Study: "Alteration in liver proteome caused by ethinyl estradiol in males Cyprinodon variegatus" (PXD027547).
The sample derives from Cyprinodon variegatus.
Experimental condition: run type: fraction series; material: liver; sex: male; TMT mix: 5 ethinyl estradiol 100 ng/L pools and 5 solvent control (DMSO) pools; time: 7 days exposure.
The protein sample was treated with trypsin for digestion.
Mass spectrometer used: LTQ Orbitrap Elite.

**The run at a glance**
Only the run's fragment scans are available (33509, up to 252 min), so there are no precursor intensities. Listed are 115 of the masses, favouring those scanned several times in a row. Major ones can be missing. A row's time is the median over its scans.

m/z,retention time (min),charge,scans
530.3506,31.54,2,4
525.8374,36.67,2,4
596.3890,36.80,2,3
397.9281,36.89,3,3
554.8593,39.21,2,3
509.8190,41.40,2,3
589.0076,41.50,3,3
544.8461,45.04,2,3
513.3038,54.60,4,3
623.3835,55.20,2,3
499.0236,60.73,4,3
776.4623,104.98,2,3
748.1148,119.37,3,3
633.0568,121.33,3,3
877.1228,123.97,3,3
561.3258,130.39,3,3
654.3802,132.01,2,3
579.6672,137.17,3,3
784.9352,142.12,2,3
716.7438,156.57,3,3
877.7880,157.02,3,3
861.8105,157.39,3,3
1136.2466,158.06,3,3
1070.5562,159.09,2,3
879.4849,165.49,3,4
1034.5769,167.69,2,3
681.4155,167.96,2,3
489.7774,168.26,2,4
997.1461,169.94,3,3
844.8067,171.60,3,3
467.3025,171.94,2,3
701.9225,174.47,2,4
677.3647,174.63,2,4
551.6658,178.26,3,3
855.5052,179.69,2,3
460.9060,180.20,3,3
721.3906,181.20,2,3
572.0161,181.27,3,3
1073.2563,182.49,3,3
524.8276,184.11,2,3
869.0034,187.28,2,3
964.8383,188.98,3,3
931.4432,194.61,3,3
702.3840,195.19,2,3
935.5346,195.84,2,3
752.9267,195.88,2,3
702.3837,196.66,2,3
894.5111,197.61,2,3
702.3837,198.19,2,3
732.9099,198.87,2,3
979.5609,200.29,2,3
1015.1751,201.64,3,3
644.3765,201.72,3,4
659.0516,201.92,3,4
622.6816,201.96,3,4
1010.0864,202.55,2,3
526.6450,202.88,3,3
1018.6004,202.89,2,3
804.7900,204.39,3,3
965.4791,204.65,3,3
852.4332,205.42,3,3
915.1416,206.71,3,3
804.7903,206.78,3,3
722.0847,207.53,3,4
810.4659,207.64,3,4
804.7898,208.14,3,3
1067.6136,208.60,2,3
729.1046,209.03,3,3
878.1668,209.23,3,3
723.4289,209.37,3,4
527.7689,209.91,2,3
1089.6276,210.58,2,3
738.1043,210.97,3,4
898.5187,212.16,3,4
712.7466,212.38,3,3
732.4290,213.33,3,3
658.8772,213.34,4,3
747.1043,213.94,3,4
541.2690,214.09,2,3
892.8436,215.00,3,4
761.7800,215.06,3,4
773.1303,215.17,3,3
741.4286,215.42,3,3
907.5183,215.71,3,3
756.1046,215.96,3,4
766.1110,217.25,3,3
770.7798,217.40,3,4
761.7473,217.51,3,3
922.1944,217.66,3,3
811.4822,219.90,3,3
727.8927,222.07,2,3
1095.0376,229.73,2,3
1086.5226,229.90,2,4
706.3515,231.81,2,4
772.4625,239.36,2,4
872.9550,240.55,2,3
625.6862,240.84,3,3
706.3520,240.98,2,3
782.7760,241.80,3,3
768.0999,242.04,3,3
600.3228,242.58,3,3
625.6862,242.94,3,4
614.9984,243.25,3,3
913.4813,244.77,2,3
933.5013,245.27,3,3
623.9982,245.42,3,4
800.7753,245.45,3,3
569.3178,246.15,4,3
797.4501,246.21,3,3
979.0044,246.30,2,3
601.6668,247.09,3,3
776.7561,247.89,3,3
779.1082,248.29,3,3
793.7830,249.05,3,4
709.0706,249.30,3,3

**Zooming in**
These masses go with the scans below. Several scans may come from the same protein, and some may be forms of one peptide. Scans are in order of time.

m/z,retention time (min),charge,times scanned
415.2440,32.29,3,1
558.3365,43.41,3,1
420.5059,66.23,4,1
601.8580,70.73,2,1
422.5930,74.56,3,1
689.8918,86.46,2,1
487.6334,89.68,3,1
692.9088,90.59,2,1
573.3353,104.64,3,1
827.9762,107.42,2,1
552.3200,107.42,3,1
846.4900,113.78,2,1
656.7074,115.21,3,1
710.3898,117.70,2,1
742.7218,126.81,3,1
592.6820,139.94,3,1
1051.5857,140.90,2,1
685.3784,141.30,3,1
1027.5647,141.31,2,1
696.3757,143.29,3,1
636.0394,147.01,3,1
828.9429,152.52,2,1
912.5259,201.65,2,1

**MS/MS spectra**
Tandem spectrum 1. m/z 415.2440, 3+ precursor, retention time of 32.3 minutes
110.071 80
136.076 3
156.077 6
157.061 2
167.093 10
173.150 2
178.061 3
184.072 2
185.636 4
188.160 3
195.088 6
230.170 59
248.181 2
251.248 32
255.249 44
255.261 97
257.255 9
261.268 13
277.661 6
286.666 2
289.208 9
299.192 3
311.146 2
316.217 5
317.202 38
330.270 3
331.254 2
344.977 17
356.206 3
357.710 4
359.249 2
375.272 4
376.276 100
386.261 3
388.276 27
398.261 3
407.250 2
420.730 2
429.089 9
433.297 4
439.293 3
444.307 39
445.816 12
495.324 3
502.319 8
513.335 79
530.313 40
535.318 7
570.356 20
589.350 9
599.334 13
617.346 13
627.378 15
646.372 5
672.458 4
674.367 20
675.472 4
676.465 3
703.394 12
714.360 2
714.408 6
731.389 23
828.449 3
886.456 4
Ion assignments: 376.276: y1 +K[TMT6plex], 513.335: y2 +H, 570.356: y3 +G, 627.378: y4 +G, 714.408: y5 +S, 357.710: y5^2, 828.449: y6 +N, 317.202: b1 +[TMT6plex]-S, 530.313: b3 +VN, 617.346: b4 +S, 674.367: b5 +G, 731.389: b6 +G, 359.249: y1-17, 495.324: y2-18, 398.261: b2-18, 599.334: b4-18, 714.360: b6-17, 289.208: a1, 388.276: a2, 502.319: a3, 589.350: a4, 646.372: a5, 703.394: a6, 167.093: internal-GH-28, 195.088: internal-GH, 110.071: imm. H, 230.170: whole tag
First choice: [TMT6plex]-SVNSGGHK[TMT6plex] [firm, 99%]
Source protein: Non-selective voltage-gated ion channel VDAC3 (A0A3Q2EEF7)

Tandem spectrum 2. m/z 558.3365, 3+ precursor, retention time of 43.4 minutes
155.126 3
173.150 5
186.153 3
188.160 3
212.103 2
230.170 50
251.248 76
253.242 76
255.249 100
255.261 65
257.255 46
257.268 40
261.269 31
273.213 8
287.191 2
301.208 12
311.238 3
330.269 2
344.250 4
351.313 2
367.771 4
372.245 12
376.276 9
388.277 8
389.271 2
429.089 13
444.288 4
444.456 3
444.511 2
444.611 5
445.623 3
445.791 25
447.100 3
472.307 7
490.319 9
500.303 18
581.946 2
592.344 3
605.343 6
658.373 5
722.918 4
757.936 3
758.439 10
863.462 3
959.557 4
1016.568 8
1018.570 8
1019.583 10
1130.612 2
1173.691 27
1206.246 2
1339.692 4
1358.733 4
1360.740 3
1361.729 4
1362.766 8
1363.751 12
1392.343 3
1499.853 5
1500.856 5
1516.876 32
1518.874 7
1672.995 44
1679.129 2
Ion assignments: 376.276: y1 +K[TMT6plex], 490.319: y2 +N, 605.343: y3 +D, 1173.691: y6 +PNK[TMT6plex], 301.208: b1 +[TMT6plex]-A, 372.245: b2 +A, 500.303: b3 +Q, 592.344: b7^2, 273.213: a1, 344.250: a2, 472.307: a3, 1672.995: precursor, 230.170: whole tag
First choice: [TMT6plex]-AAQPNK[TMT6plex]DNK[TMT6plex] [good, 85%]
Source protein: Dolichol-phosphate mannosyltransferase subunit 1 (A0A3Q2E0M9)

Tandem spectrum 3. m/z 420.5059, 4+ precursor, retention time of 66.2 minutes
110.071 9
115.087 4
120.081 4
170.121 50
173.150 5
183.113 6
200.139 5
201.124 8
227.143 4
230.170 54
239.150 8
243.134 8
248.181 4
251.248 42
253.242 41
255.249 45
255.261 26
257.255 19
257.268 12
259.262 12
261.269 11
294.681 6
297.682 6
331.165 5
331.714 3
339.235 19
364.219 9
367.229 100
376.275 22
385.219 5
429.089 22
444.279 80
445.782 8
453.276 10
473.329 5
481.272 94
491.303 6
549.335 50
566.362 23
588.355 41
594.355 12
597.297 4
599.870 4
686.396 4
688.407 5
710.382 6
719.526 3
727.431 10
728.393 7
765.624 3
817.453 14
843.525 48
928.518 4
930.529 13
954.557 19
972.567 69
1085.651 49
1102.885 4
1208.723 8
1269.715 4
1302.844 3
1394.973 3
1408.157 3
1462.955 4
Ion assignments: 376.275: y1 +K[TMT6plex], 491.303: y2 +D, 588.355: y3 +P, 294.681: y3^2, 843.525: y5 +VR, 972.567: y6 +E, 1085.651: y7 +I, 599.870: y8^2 +L, 367.229: b1 +[TMT6plex]-H, 481.272: b2 +N, 594.355: b3 +L, 297.682: b3^2, 727.431: y4-17, 364.219: y4-17^2, 954.557: y6-18, 339.235: a1, 453.276: a2, 566.362: a3, 243.134: internal-IE, 385.219: internal-EVR, 110.071: imm. H, 230.170: whole tag
First choice: [TMT6plex]-HNLIEVRPDK[TMT6plex] [firm, 99%]
Source protein: Sulfide:quinone oxidoreductase, mitochondrial (A0A3Q2CNB5)

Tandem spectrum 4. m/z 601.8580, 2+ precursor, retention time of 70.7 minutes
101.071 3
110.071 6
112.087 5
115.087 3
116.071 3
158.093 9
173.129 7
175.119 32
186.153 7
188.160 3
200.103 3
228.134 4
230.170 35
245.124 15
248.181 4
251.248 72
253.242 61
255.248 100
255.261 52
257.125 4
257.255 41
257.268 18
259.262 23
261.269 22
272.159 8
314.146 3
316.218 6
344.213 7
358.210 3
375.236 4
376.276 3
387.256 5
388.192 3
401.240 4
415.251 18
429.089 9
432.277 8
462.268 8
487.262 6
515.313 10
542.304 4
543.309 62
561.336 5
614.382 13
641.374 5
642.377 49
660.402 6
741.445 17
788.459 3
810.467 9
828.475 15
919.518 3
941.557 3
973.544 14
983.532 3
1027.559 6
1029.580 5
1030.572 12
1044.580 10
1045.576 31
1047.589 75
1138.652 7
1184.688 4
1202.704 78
Ion assignments: 175.119: y1 +R, 375.236: y3 +LS, 462.268: y4 +S, 561.336: y5 +V, 660.402: y6 +V, 788.459: y7 +Q, 344.213: b2 +[TMT6plex]-GG, 415.251: b3 +A, 543.309: b4 +Q, 642.377: b5 +V, 741.445: b6 +V, 828.475: b7 +S, 941.557: b8 +L, 158.093: y1-17, 245.124: y2-17, 358.210: y3-17, 810.467: b7-18, 316.218: a2, 387.256: a3, 515.313: a4, 614.382: a5, 1202.704: precursor, 257.125: internal-GAQ, 101.071: imm. Q, 112.087: imm. R-17, 230.170: whole tag
First choice: [TMT6plex]-GGAQVVSLSR [firm, 99%]
Source protein: Metalloendopeptidase (A0A3Q2D018)

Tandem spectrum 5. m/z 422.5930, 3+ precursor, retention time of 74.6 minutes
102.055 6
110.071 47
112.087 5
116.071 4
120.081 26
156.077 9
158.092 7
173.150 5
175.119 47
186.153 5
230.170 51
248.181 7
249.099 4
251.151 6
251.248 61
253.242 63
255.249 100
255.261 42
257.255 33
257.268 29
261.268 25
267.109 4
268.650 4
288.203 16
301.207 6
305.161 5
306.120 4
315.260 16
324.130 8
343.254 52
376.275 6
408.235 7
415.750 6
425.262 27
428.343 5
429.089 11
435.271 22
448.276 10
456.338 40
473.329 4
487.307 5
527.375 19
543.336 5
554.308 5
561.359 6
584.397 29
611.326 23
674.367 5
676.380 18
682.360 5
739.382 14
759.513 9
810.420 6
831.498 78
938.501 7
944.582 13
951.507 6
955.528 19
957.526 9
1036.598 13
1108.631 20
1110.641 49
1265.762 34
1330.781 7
Ion assignments: 175.119: y1 +R, 288.203: y2 +L, 425.262: y3 +H, 554.308: y4 +E, 611.326: y5 +G, 682.360: y6 +A, 739.382: y7 +G, 810.420: y8 +A, 343.254: b1 +[TMT6plex]-L, 456.338: b2 +L, 527.375: b3 +A, 584.397: b4 +G, 158.092: y1-17, 408.235: y3-17, 268.650: y4-18^2, 315.260: a1, 428.343: a2, 306.120: internal-GEH-18, 324.130: internal-GEH, 102.055: imm. E, 110.071: imm. H, 112.087: imm. R-17, 230.170: whole tag
First choice: [TMT6plex]-LLAGAGEHLR [good, 90%]
Source protein: Myosin heavy chain 10 (A0A3Q2E8X8)

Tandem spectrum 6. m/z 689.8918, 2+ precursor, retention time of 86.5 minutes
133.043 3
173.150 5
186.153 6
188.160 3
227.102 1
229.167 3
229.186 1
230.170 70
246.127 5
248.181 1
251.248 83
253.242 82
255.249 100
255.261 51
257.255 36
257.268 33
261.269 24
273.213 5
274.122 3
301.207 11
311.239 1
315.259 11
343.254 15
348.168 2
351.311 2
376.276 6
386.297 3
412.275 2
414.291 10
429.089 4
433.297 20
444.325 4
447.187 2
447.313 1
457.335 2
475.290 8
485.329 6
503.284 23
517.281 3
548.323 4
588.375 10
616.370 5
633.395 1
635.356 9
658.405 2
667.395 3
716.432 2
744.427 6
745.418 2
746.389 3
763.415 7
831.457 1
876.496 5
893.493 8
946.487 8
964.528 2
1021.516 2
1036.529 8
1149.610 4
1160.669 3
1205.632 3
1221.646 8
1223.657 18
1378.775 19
Ion assignments: 376.276: y1 +K[TMT6plex], 433.297: y2 +G, 548.323: y3 +D, 635.356: y4 +S, 763.415: y5 +Q, 876.496: y6 +I, 1036.529: y7 +C[Carbamidomethyl], 343.254: b1 +[TMT6plex]-L, 503.284: b2 +C[Carbamidomethyl], 616.370: b3 +I, 744.427: b4 +Q, 831.457: b5 +S, 946.487: b6 +D, 746.389: y5-17, 315.259: a1, 475.290: a2, 588.375: a3, 716.432: a4, 1378.775: precursor, 133.043: imm. C(cam), 230.170: whole tag
First choice: [TMT6plex]-LC[Carbamidomethyl]IQSDGK[TMT6plex] [firm, 99%]
Source protein: Cathepsin B (A0A3Q2EKC1)

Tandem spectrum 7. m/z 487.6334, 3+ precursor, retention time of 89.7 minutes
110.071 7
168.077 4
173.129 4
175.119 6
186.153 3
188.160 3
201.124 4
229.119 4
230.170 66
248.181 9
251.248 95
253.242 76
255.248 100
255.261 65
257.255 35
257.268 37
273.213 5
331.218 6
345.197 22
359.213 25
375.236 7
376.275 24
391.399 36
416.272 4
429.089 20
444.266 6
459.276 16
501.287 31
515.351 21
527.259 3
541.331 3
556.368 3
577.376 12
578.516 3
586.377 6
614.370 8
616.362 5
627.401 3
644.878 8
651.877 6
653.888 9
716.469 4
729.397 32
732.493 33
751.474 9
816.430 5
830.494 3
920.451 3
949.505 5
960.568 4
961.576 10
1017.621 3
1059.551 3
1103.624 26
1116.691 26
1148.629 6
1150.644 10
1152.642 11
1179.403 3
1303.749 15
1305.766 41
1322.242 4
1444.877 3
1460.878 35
Ion assignments: 376.275: y1 +K[TMT6plex], 732.493: y4 +SLR, 1017.621: y7 +GLD, 1116.691: y8 +V, 345.197: b1 +[TMT6plex]-D, 444.266: b2 +V, 501.287: b3 +G, 614.370: b4 +L, 729.397: b5 +D, 816.430: b6 +S, 515.351: y2-17, 830.494: y5-17, 416.272: a2, 586.377: a4, 1460.878: precursor, 230.170: whole tag
First choice: [TMT6plex]-DVGLDSLRK[TMT6plex] [firm, 99%]
Source protein: Iron-sulfur clusters transporter ABCB7, mitochondrial (A0A3Q2DCJ0)

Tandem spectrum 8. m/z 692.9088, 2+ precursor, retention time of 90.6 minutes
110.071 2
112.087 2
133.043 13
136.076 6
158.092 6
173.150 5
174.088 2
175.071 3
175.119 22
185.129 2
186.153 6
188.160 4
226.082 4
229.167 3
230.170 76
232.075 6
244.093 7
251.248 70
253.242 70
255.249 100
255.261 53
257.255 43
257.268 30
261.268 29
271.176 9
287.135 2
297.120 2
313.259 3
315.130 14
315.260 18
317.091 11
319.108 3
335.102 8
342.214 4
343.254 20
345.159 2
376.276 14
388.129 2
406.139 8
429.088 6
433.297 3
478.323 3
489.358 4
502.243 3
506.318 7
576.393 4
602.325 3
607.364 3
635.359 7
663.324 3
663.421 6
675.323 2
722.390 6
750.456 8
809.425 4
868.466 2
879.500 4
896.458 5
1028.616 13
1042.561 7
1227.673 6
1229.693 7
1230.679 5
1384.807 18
Ion assignments: 376.276: y1 +K[TMT6plex], 489.358: y2 +L, 576.393: y3 +S, 663.421: y4 +S, 750.456: y5 +S, 879.500: y6 +E, 1042.561: y7 +Y, 343.254: b1 +[TMT6plex]-I, 506.318: b2 +Y, 635.359: b3 +E, 722.390: b4 +S, 809.425: b5 +S, 896.458: b6 +S, 315.260: a1, 478.323: a2, 607.364: a3, 868.466: a6, 1384.807: precursor, 136.076: imm. Y, 230.170: whole tag
First choice: [TMT6plex]-IYESSSLK[TMT6plex] [firm, 99%]
Source protein: Iron-sulfur clusters transporter ABCB7, mitochondrial (A0A3Q2DCJ0)

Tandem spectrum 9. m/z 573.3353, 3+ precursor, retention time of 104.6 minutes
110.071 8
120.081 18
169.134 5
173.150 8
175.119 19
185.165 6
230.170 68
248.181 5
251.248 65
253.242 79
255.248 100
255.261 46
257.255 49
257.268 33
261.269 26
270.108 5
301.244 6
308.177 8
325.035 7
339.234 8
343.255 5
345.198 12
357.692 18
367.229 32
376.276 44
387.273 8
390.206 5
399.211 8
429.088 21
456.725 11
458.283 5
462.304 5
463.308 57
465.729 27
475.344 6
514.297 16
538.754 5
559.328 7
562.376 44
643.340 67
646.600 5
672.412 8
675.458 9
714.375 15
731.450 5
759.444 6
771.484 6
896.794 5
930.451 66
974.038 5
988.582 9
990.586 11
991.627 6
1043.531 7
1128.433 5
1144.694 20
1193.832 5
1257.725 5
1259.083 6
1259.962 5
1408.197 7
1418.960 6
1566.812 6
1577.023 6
Ion assignments: 376.276: y1 +K[TMT6plex], 463.308: y2 +S, 562.376: y3 +V, 675.458: y4 +I, 367.229: b1 +[TMT6plex]-H, 514.297: b2 +F, 643.340: b3 +E, 714.375: b4 +A, 357.692: b4^2, 930.451: b6 +TD, 465.729: b6^2, 1043.531: b7 +I, 399.211: b5-18^2, 456.725: b6-18^2, 339.234: a1, 110.071: imm. H, 120.081: imm. F, 230.170: whole tag
First choice: [TMT6plex]-HFEATDIIVSK[TMT6plex] [firm, 99%]
Source protein: Eukaryotic translation initiation factor 5B (A0A3Q2EE39)

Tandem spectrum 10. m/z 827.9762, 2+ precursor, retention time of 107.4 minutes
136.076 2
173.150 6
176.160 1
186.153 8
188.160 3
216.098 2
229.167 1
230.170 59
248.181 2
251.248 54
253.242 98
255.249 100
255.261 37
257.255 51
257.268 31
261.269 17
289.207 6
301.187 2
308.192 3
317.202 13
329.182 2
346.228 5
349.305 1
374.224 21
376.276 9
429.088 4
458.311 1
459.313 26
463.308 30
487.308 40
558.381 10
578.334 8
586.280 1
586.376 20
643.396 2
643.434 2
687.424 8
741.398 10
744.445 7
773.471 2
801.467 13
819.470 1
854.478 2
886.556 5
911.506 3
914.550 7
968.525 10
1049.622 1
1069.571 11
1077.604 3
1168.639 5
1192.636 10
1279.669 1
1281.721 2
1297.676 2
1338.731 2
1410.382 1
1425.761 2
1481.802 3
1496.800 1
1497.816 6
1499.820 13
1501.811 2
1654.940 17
Ion assignments: 376.276: y1 +K[TMT6plex], 463.308: y2 +S, 578.334: y3 +D, 741.398: y4 +Y, 854.478: y5 +L, 911.506: y6 +G, 968.525: y7 +G, 1069.571: y8 +T, 1168.639: y9 +V, 1281.721: y10 +L, 317.202: b1 +[TMT6plex]-S, 374.224: b2 +G, 487.308: b3 +L, 586.376: b4 +V, 687.424: b5 +T, 744.445: b6 +G, 801.467: b7 +G, 914.550: b8 +L, 1077.604: b9 +Y, 1192.636: b10 +D, 1279.669: b11 +S, 289.207: a1, 346.228: a2, 459.313: a3, 558.381: a4, 773.471: a7, 886.556: a8, 1049.622: a9, 1654.940: precursor, 216.098: internal-TGG, 329.182: internal-TGGL, 136.076: imm. Y, 230.170: whole tag
First choice: [TMT6plex]-SGLVTGGLYDSK[TMT6plex] [firm, 99%]
Source protein: Cathepsin B (A0A3Q2EKC1)

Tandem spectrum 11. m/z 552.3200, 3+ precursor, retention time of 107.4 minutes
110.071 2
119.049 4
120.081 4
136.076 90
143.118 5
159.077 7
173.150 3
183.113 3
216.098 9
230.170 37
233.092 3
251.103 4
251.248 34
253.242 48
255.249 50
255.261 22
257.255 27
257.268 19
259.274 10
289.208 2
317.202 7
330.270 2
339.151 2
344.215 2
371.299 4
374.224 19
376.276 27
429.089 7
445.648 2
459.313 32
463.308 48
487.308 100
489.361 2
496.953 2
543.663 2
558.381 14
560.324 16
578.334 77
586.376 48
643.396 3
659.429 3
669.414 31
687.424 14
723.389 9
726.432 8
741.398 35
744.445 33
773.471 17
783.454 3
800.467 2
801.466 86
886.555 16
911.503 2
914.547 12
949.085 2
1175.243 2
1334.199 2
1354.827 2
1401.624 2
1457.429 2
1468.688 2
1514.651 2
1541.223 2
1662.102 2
The same neutral mass as scan 10, at another charge and at about the same time. The peaks in common include scan 10's b6, b7, b8, y1, y2, y3, y4 and y6.
Ion assignments: 376.276: y1 +K[TMT6plex], 463.308: y2 +S, 578.334: y3 +D, 741.398: y4 +Y, 911.503: y6 +GL, 317.202: b1 +[TMT6plex]-S, 374.224: b2 +G, 487.308: b3 +L, 586.376: b4 +V, 687.424: b5 +T, 744.445: b6 +G, 801.466: b7 +G, 914.547: b8 +L, 560.324: y3-18, 723.389: y4-18, 669.414: b5-18, 726.432: b6-18, 783.454: b7-18, 289.208: a1, 459.313: a3, 558.381: a4, 659.429: a5, 773.471: a7, 886.555: a8, 159.077: internal-TG, 216.098: internal-TGG, 136.076: imm. Y, 230.170: whole tag
First choice: [TMT6plex]-SGLVTGGLYDSK[TMT6plex] [firm, 99%]
Source protein: Cathepsin B (A0A3Q2EKC1)

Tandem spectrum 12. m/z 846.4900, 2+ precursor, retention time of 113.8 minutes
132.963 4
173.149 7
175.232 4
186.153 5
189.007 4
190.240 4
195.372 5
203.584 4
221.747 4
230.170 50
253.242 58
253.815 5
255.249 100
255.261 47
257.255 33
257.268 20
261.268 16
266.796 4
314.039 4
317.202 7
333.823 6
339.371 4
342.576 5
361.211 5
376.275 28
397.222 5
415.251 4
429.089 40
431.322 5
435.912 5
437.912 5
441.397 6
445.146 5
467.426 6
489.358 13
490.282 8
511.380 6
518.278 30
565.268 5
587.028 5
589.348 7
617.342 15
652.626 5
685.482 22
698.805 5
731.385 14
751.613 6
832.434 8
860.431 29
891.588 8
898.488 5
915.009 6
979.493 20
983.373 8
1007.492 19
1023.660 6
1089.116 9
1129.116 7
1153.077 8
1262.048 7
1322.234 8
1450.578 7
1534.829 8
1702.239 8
Ion assignments: 376.275: y1 +K[TMT6plex], 489.358: y2 +L, 685.482: y4 +PV, 317.202: b1 +[TMT6plex]-S, 518.278: b3 +SN, 617.342: b4 +V, 731.385: b5 +N, 860.431: b6 +E, 1007.492: b7 +F, 490.282: a3, 589.348: a4, 832.434: a6, 230.170: whole tag
First choice: [TMT6plex]-SSNVNEFPVLK[TMT6plex] [firm, 99%]
Source protein: Exportin-2 (A0A3Q2GB85)

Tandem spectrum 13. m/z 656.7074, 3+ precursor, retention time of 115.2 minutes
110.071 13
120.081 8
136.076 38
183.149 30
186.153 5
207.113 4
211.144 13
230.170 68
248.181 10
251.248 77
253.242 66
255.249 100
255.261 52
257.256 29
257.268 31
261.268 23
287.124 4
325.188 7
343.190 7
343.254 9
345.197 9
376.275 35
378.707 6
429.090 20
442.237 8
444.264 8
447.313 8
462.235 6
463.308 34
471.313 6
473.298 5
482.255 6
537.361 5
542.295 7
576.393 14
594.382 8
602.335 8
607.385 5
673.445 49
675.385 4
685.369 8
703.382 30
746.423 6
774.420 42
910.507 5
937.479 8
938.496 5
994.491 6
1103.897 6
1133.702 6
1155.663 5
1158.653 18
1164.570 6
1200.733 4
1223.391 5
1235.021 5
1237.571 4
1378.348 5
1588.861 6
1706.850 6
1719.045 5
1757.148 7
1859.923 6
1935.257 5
Ion assignments: 376.275: y1 +K[TMT6plex], 463.308: y2 +S, 576.393: y3 +I, 673.445: y4 +P, 345.197: b1 +[TMT6plex]-D, 444.264: b2 +V, 602.335: b4 +TG, 703.382: b5 +T, 774.420: b6 +A, 937.479: b7 +Y, 675.385: y11-17^2, 685.369: b5-18, 1164.570: b10-18, 746.423: a6, 136.076: imm. Y, 230.170: whole tag
First choice: [TMT6plex]-DVTGTAYGTSIPISK[TMT6plex] [firm, 99%]
Source protein: Sulfite oxidase (A0A3Q2DM92)

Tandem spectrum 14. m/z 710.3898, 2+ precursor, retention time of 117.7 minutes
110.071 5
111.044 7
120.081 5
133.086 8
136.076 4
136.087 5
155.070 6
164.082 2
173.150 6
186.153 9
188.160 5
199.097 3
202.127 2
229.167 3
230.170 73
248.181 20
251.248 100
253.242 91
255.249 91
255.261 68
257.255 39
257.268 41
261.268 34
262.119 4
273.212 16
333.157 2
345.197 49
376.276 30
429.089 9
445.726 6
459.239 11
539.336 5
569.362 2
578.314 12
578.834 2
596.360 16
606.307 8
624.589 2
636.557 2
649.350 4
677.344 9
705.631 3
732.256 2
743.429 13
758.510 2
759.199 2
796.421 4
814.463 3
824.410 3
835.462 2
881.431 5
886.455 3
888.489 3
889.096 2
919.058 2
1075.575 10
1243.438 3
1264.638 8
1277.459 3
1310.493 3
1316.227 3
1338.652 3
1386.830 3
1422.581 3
Ion assignments: 376.276: y1 +K[TMT6plex], 539.336: y2 +Y, 596.360: y3 +G, 743.429: y4 +F, 814.463: y5 +A, 1075.575: y7 +NF, 345.197: b1 +[TMT6plex]-N[Deamidated], 459.239: b2 +N, 606.307: b3 +F, 677.344: b4 +A, 824.410: b5 +F, 881.431: b6 +G, 578.314: a3, 649.350: a4, 796.421: a5, 333.157: internal-NFA, 120.081: imm. F, 136.076: imm. Y, 230.170: whole tag
First choice: [TMT6plex]-N[Deamidated]NFAFGYK[TMT6plex] [firm, 99%]
Source protein: Non-selective voltage-gated ion channel VDAC3 (A0A3Q2EEF7)

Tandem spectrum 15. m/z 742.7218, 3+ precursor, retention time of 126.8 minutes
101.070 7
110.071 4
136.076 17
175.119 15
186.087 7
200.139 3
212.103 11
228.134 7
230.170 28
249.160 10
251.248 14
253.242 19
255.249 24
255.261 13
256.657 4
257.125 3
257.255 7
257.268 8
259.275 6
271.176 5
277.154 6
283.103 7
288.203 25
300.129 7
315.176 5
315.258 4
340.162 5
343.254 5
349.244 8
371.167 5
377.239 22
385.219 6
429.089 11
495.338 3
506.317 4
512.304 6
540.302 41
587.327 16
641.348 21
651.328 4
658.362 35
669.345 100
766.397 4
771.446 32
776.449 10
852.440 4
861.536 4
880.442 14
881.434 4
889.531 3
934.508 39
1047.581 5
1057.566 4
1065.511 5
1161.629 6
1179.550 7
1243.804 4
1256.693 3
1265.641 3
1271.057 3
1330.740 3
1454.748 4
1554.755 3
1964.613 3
Ion assignments: 175.119: y1 +R, 288.203: y2 +I, 587.327: y5 +GQN, 658.362: y6 +A, 771.446: y7 +I, 934.508: y8 +Y, 1161.629: y10 +NI, 377.239: b1 +[TMT6plex]-F, 540.302: b2 +Y, 669.345: b3 +E, 766.397: b4 +P, 880.442: b5 +N, 1065.511: b7 +QG, 271.176: y2-17, 385.219: y3-17, 651.328: b3-18, 349.244: a1, 512.304: a2, 641.348: a3, 852.440: a5, 186.087: internal-QG, 200.139: internal-NI-28, 212.103: internal-PN, 228.134: internal-NI, 249.160: internal-IY-28, 257.125: internal-AGQ, 277.154: internal-IY, 300.129: internal-NQG, 340.162: internal-PNQ, 371.167: internal-AGQN, 101.070: imm. Q, 136.076: imm. Y, 230.170: whole tag
First choice: [TMT6plex]-FYEPNQGNIYIAGQNIR [firm, 99%]
Source protein: Iron-sulfur clusters transporter ABCB7, mitochondrial (A0A3Q2DCJ0)

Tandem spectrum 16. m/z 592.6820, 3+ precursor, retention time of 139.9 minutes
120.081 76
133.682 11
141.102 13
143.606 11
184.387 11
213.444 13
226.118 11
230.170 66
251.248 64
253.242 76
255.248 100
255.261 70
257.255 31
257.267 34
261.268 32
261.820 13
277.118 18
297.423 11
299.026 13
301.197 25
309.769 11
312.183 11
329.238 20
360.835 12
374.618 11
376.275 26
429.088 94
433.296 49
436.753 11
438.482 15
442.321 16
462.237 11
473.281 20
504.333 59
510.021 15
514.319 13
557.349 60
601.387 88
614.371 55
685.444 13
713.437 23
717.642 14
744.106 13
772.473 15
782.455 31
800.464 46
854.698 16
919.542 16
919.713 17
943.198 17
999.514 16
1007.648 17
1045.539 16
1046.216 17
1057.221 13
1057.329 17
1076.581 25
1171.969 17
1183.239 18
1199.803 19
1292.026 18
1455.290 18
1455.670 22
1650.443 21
Ion assignments: 376.275: y1 +K[TMT6plex], 433.296: y2 +G, 504.333: y3 +A, 601.387: y4 +P, 301.197: y4^2, 329.238: b1 +[TMT6plex]-V, 442.321: b2 +L, 557.349: b3 +N[Deamidated], 614.371: b4 +G, 713.437: b5 +V, 800.464: b6 +S, 1076.581: b8 +FE, 782.455: b6-18, 685.444: a5, 772.473: a6, 226.118: internal-PAG, 120.081: imm. F, 230.170: whole tag
First choice: [TMT6plex]-VLN[Deamidated]GVSFEVPAGK[TMT6plex] [firm, 99%]
Source protein: Iron-sulfur clusters transporter ABCB7, mitochondrial (A0A3Q2DCJ0)

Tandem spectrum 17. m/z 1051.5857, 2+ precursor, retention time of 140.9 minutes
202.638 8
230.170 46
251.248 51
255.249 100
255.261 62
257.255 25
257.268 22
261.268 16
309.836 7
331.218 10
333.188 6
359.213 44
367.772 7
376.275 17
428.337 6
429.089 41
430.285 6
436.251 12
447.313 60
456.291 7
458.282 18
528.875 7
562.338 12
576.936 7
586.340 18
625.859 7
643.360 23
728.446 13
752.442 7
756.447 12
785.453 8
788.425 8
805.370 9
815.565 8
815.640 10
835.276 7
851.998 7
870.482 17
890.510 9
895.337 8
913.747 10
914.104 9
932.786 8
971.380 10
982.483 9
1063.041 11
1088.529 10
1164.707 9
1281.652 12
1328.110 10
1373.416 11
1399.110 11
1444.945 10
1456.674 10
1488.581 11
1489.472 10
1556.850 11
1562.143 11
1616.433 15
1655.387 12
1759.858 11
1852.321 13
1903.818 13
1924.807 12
Ion assignments: 376.275: y1 +K[TMT6plex], 447.313: y2 +A, 562.338: y3 +N[Deamidated], 890.510: y7, 359.213: b1 +[TMT6plex]-E, 458.282: b2 +V, 586.340: b3 +Q, 643.360: b4 +G, 756.447: b5 +L, 870.482: b6 +N, 331.218: a1, 430.285: a2, 728.446: a5, 230.170: whole tag
First choice: [TMT6plex]-EVQGLNWGVSAIGN[Deamidated]AK[TMT6plex] [good, 90%]
Source protein: Sulfite oxidase (A0A3Q2DM92)

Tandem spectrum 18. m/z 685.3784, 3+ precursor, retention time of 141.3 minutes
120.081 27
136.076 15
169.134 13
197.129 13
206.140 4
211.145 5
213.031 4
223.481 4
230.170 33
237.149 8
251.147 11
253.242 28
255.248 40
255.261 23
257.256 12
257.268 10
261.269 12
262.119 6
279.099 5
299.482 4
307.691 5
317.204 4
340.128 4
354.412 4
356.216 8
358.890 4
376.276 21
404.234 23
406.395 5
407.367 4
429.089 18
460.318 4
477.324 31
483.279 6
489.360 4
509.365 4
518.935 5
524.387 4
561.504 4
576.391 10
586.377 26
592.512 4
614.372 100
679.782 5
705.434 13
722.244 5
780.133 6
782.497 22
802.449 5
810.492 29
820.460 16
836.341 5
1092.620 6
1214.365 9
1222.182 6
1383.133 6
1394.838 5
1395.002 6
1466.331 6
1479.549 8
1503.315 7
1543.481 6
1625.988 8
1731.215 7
Ion assignments: 376.276: y1 +K[TMT6plex], 477.324: y2 +T, 576.391: y3 +V, 705.434: y4 +E, 820.460: y5 +D, 317.204: b1 +[TMT6plex]-S, 404.234: b2 +S, 614.372: b4 +PL, 810.492: b6 +PV, 802.449: y5-18, 483.279: b3-18, 586.377: a4, 782.497: a6, 120.081: imm. F, 136.076: imm. Y, 230.170: whole tag
First choice: [TMT6plex]-SSPLPVFNYDEVTK[TMT6plex] [firm, 99%]
Source protein: Sulfite oxidase (A0A3Q2DM92)

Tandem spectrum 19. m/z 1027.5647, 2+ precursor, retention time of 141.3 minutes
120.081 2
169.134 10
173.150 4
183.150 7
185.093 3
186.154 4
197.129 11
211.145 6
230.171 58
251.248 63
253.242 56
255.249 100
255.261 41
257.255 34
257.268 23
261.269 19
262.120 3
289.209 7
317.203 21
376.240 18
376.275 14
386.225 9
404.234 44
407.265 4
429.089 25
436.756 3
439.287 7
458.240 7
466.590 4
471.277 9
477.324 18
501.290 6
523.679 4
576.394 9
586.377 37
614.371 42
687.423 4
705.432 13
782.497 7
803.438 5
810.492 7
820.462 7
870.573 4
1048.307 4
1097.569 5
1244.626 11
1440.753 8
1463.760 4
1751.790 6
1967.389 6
The same neutral mass as scan 18, in a different charge state and at about the same time. The peaks in common include that scan's b2, b4, b6, y1, y2, y3, y4 and y5.
Ion assignments: 376.275: y1 +K[TMT6plex], 477.324: y2 +T, 576.394: y3 +V, 705.432: y4 +E, 820.462: y5 +D, 1097.569: y7 +NY, 1244.626: y8 +F, 1440.753: y10 +PV, 317.203: b1 +[TMT6plex]-S, 404.234: b2 +S, 501.290: b3 +P, 614.371: b4 +L, 810.492: b6 +PV, 687.423: y4-18, 803.438: y5-17, 386.225: b2-18, 289.209: a1, 376.240: a2, 586.377: a4, 782.497: a6, 407.265: internal-PLPV, 458.240: internal-PVFN, 120.081: imm. F, 230.171: whole tag
First choice: [TMT6plex]-SSPLPVFNYDEVTK[TMT6plex] [firm, 99%]
Source protein: Sulfite oxidase (A0A3Q2DM92)

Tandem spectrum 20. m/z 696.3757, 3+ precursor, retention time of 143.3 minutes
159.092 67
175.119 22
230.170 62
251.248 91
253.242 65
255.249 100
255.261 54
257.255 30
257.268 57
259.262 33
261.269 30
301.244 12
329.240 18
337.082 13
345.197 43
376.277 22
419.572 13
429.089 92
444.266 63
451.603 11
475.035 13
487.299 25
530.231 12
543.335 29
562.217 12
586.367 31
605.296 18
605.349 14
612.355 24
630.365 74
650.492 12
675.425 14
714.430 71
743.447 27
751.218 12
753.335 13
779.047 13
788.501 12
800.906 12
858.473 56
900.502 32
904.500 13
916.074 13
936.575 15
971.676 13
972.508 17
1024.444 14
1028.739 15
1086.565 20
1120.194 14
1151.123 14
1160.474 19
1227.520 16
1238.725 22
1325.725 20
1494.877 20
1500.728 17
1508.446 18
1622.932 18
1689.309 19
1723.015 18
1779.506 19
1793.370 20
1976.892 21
Ion assignments: 175.119: y1 +R, 487.299: y4 +AQL, 586.367: y5 +V, 714.430: y6 +Q, 900.502: y7 +W, 329.240: b1 +[TMT6plex]-V, 444.266: b2 +D, 543.335: b3 +V, 630.365: b4 +S, 743.447: b5 +L, 858.473: b6 +D, 972.508: b8 +GG, 1086.565: b9 +N, 612.355: b4-18, 301.244: a1, 159.092: imm. W, 230.170: whole tag
First choice: [TMT6plex]-VDVSLDGGNTWQVAQLR [firm, 99%]
Source protein: Sulfite oxidase (A0A3Q2DM92)

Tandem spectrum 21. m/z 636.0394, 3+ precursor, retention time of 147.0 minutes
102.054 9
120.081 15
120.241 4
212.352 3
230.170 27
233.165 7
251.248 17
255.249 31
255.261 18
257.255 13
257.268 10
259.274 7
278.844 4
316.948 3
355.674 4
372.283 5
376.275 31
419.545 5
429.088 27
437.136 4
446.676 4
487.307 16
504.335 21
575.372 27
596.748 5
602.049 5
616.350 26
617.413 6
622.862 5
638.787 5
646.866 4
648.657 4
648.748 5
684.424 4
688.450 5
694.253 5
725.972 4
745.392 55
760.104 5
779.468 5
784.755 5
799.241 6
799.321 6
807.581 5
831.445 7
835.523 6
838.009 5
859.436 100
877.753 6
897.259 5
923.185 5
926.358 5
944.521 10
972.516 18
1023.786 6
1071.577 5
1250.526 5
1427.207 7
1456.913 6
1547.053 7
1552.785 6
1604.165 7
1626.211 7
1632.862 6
Ion assignments: 376.275: y1 +K[TMT6plex], 504.335: y2 +Q, 575.372: y3 +A, 688.450: y4 +L, 835.523: y5 +F, 487.307: b3 +[TMT6plex]-GLS, 616.350: b4 +E, 745.392: b5 +E, 859.436: b6 +N, 972.516: b7 +L, 1071.577: b8 +V, 372.283: a2, 831.445: a6, 944.521: a7, 102.054: imm. E, 120.081: imm. F, 230.170: whole tag
First choice: [TMT6plex]-GLSEENLVFLAQK[TMT6plex] [firm, 99%]
Source protein: Signal transducer and activator of transcription (A0A3Q2EKZ4)

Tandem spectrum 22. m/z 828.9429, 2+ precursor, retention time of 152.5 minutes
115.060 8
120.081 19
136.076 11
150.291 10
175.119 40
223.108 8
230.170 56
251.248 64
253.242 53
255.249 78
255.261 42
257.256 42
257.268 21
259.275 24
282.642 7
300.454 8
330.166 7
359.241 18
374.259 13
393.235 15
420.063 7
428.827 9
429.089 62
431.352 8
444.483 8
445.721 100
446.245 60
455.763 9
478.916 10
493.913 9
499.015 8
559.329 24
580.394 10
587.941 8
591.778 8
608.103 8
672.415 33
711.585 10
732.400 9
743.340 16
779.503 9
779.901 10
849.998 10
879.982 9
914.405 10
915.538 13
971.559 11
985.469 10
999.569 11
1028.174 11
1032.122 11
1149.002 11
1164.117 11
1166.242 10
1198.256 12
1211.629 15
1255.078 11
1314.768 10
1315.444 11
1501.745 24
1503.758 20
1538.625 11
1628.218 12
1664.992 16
Ion assignments: 175.119: y1 +R, 743.340: y6, 985.469: y8 +LE, 1211.629: y10 +LL, 446.245: b2 +[TMT6plex]-TD, 559.329: b3 +L, 672.415: b4 +L, 971.559: b7 +LEG, 120.081: imm. F, 136.076: imm. Y, 230.170: whole tag
First choice: [TMT6plex]-TDLLLEGFNSYR [firm, 99%]
Source protein: Myosin heavy chain 10 (A0A3Q2E8X8)

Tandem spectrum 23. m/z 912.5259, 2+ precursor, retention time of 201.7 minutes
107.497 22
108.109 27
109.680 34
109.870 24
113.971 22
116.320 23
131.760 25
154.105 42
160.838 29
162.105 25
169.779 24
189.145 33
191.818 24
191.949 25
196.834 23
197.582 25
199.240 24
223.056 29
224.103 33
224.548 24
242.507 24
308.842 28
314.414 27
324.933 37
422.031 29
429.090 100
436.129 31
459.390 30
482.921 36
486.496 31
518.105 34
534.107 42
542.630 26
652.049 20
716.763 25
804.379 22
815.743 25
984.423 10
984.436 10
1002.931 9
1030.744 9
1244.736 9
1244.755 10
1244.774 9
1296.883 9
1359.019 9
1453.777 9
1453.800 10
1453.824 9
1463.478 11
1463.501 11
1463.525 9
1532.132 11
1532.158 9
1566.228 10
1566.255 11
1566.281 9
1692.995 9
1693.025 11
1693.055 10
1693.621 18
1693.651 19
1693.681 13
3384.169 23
Ion assignments: no assignments
First choice: none found

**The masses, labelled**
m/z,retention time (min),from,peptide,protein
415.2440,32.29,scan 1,[TMT6plex]-SVNSGGHK[TMT6plex],Non-selective voltage-gated ion channel VDAC3 (A0A3Q2EEF7)
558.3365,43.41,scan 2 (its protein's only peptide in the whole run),[TMT6plex]-AAQPNK[TMT6plex]DNK[TMT6plex],Dolichol-phosphate mannosyltransferase subunit 1 (A0A3Q2E0M9) (rests on one peptide)
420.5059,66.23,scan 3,[TMT6plex]-HNLIEVRPDK[TMT6plex],"Sulfide:quinone oxidoreductase, mitochondrial (A0A3Q2CNB5)"
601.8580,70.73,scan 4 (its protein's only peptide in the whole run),[TMT6plex]-GGAQVVSLSR,Metalloendopeptidase (A0A3Q2D018) (rests on one peptide)
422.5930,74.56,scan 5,[TMT6plex]-LLAGAGEHLR,Myosin heavy chain 10 (A0A3Q2E8X8)
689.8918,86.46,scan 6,[TMT6plex]-LC[Carbamidomethyl]IQSDGK[TMT6plex],Cathepsin B (A0A3Q2EKC1)
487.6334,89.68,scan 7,[TMT6plex]-DVGLDSLRK[TMT6plex],"Iron-sulfur clusters transporter ABCB7, mitochondrial (A0A3Q2DCJ0)"
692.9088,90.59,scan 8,[TMT6plex]-IYESSSLK[TMT6plex],"Iron-sulfur clusters transporter ABCB7, mitochondrial (A0A3Q2DCJ0)"
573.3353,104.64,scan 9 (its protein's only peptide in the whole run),[TMT6plex]-HFEATDIIVSK[TMT6plex],Eukaryotic translation initiation factor 5B (A0A3Q2EE39) (rests on one peptide)
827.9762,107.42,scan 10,[TMT6plex]-SGLVTGGLYDSK[TMT6plex],Cathepsin B (A0A3Q2EKC1)
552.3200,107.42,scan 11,[TMT6plex]-SGLVTGGLYDSK[TMT6plex],Cathepsin B (A0A3Q2EKC1)
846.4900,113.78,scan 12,[TMT6plex]-SSNVNEFPVLK[TMT6plex],Exportin-2 (A0A3Q2GB85)
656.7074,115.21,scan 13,[TMT6plex]-DVTGTAYGTSIPISK[TMT6plex],Sulfite oxidase (A0A3Q2DM92)
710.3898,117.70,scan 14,[TMT6plex]-N[Deamidated]NFAFGYK[TMT6plex],Non-selective voltage-gated ion channel VDAC3 (A0A3Q2EEF7)
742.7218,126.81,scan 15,[TMT6plex]-FYEPNQGNIYIAGQNIR,"Iron-sulfur clusters transporter ABCB7, mitochondrial (A0A3Q2DCJ0)"
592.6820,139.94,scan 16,[TMT6plex]-VLN[Deamidated]GVSFEVPAGK[TMT6plex],"Iron-sulfur clusters transporter ABCB7, mitochondrial (A0A3Q2DCJ0)"
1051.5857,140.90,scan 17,[TMT6plex]-EVQGLNWGVSAIGN[Deamidated]AK[TMT6plex],Sulfite oxidase (A0A3Q2DM92)
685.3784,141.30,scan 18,[TMT6plex]-SSPLPVFNYDEVTK[TMT6plex],Sulfite oxidase (A0A3Q2DM92)
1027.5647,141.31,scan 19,[TMT6plex]-SSPLPVFNYDEVTK[TMT6plex],Sulfite oxidase (A0A3Q2DM92)
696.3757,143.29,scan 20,[TMT6plex]-VDVSLDGGNTWQVAQLR,Sulfite oxidase (A0A3Q2DM92)
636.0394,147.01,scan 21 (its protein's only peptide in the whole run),[TMT6plex]-GLSEENLVFLAQK[TMT6plex],Signal transducer and activator of transcription (A0A3Q2EKZ4) (rests on one peptide)
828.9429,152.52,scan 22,[TMT6plex]-TDLLLEGFNSYR,Myosin heavy chain 10 (A0A3Q2E8X8)
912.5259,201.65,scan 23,unlabelled,-

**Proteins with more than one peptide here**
- Scans 1 and 14: 2 peptides of Non-selective voltage-gated ion channel VDAC3 (A0A3Q2EEF7). These scans cover residues 206-213 and 306-313 of its 322 residues.
- Scans 5 and 22: 2 peptides of Myosin heavy chain 10 (A0A3Q2E8X8). These scans cover residues 287-308 of its 1979 residues.
- Scans 6, 10 and 11: 2 peptides of Cathepsin B (A0A3Q2EKC1). These scans cover residues 127-134 and 170-181 of its 337 residues.
- Scans 7, 8, 15 and 16: 4 peptides of Iron-sulfur clusters transporter ABCB7, mitochondrial (A0A3Q2DCJ0). These scans cover residues 355-362, 480-492 and 514-539 of its 748 residues.
- Scans 13, 17, 18, 19 and 20: 4 peptides of Sulfite oxidase (A0A3Q2DM92). These scans cover residues 38-51, 236-251, 285-299 and 423-439 of its 517 residues.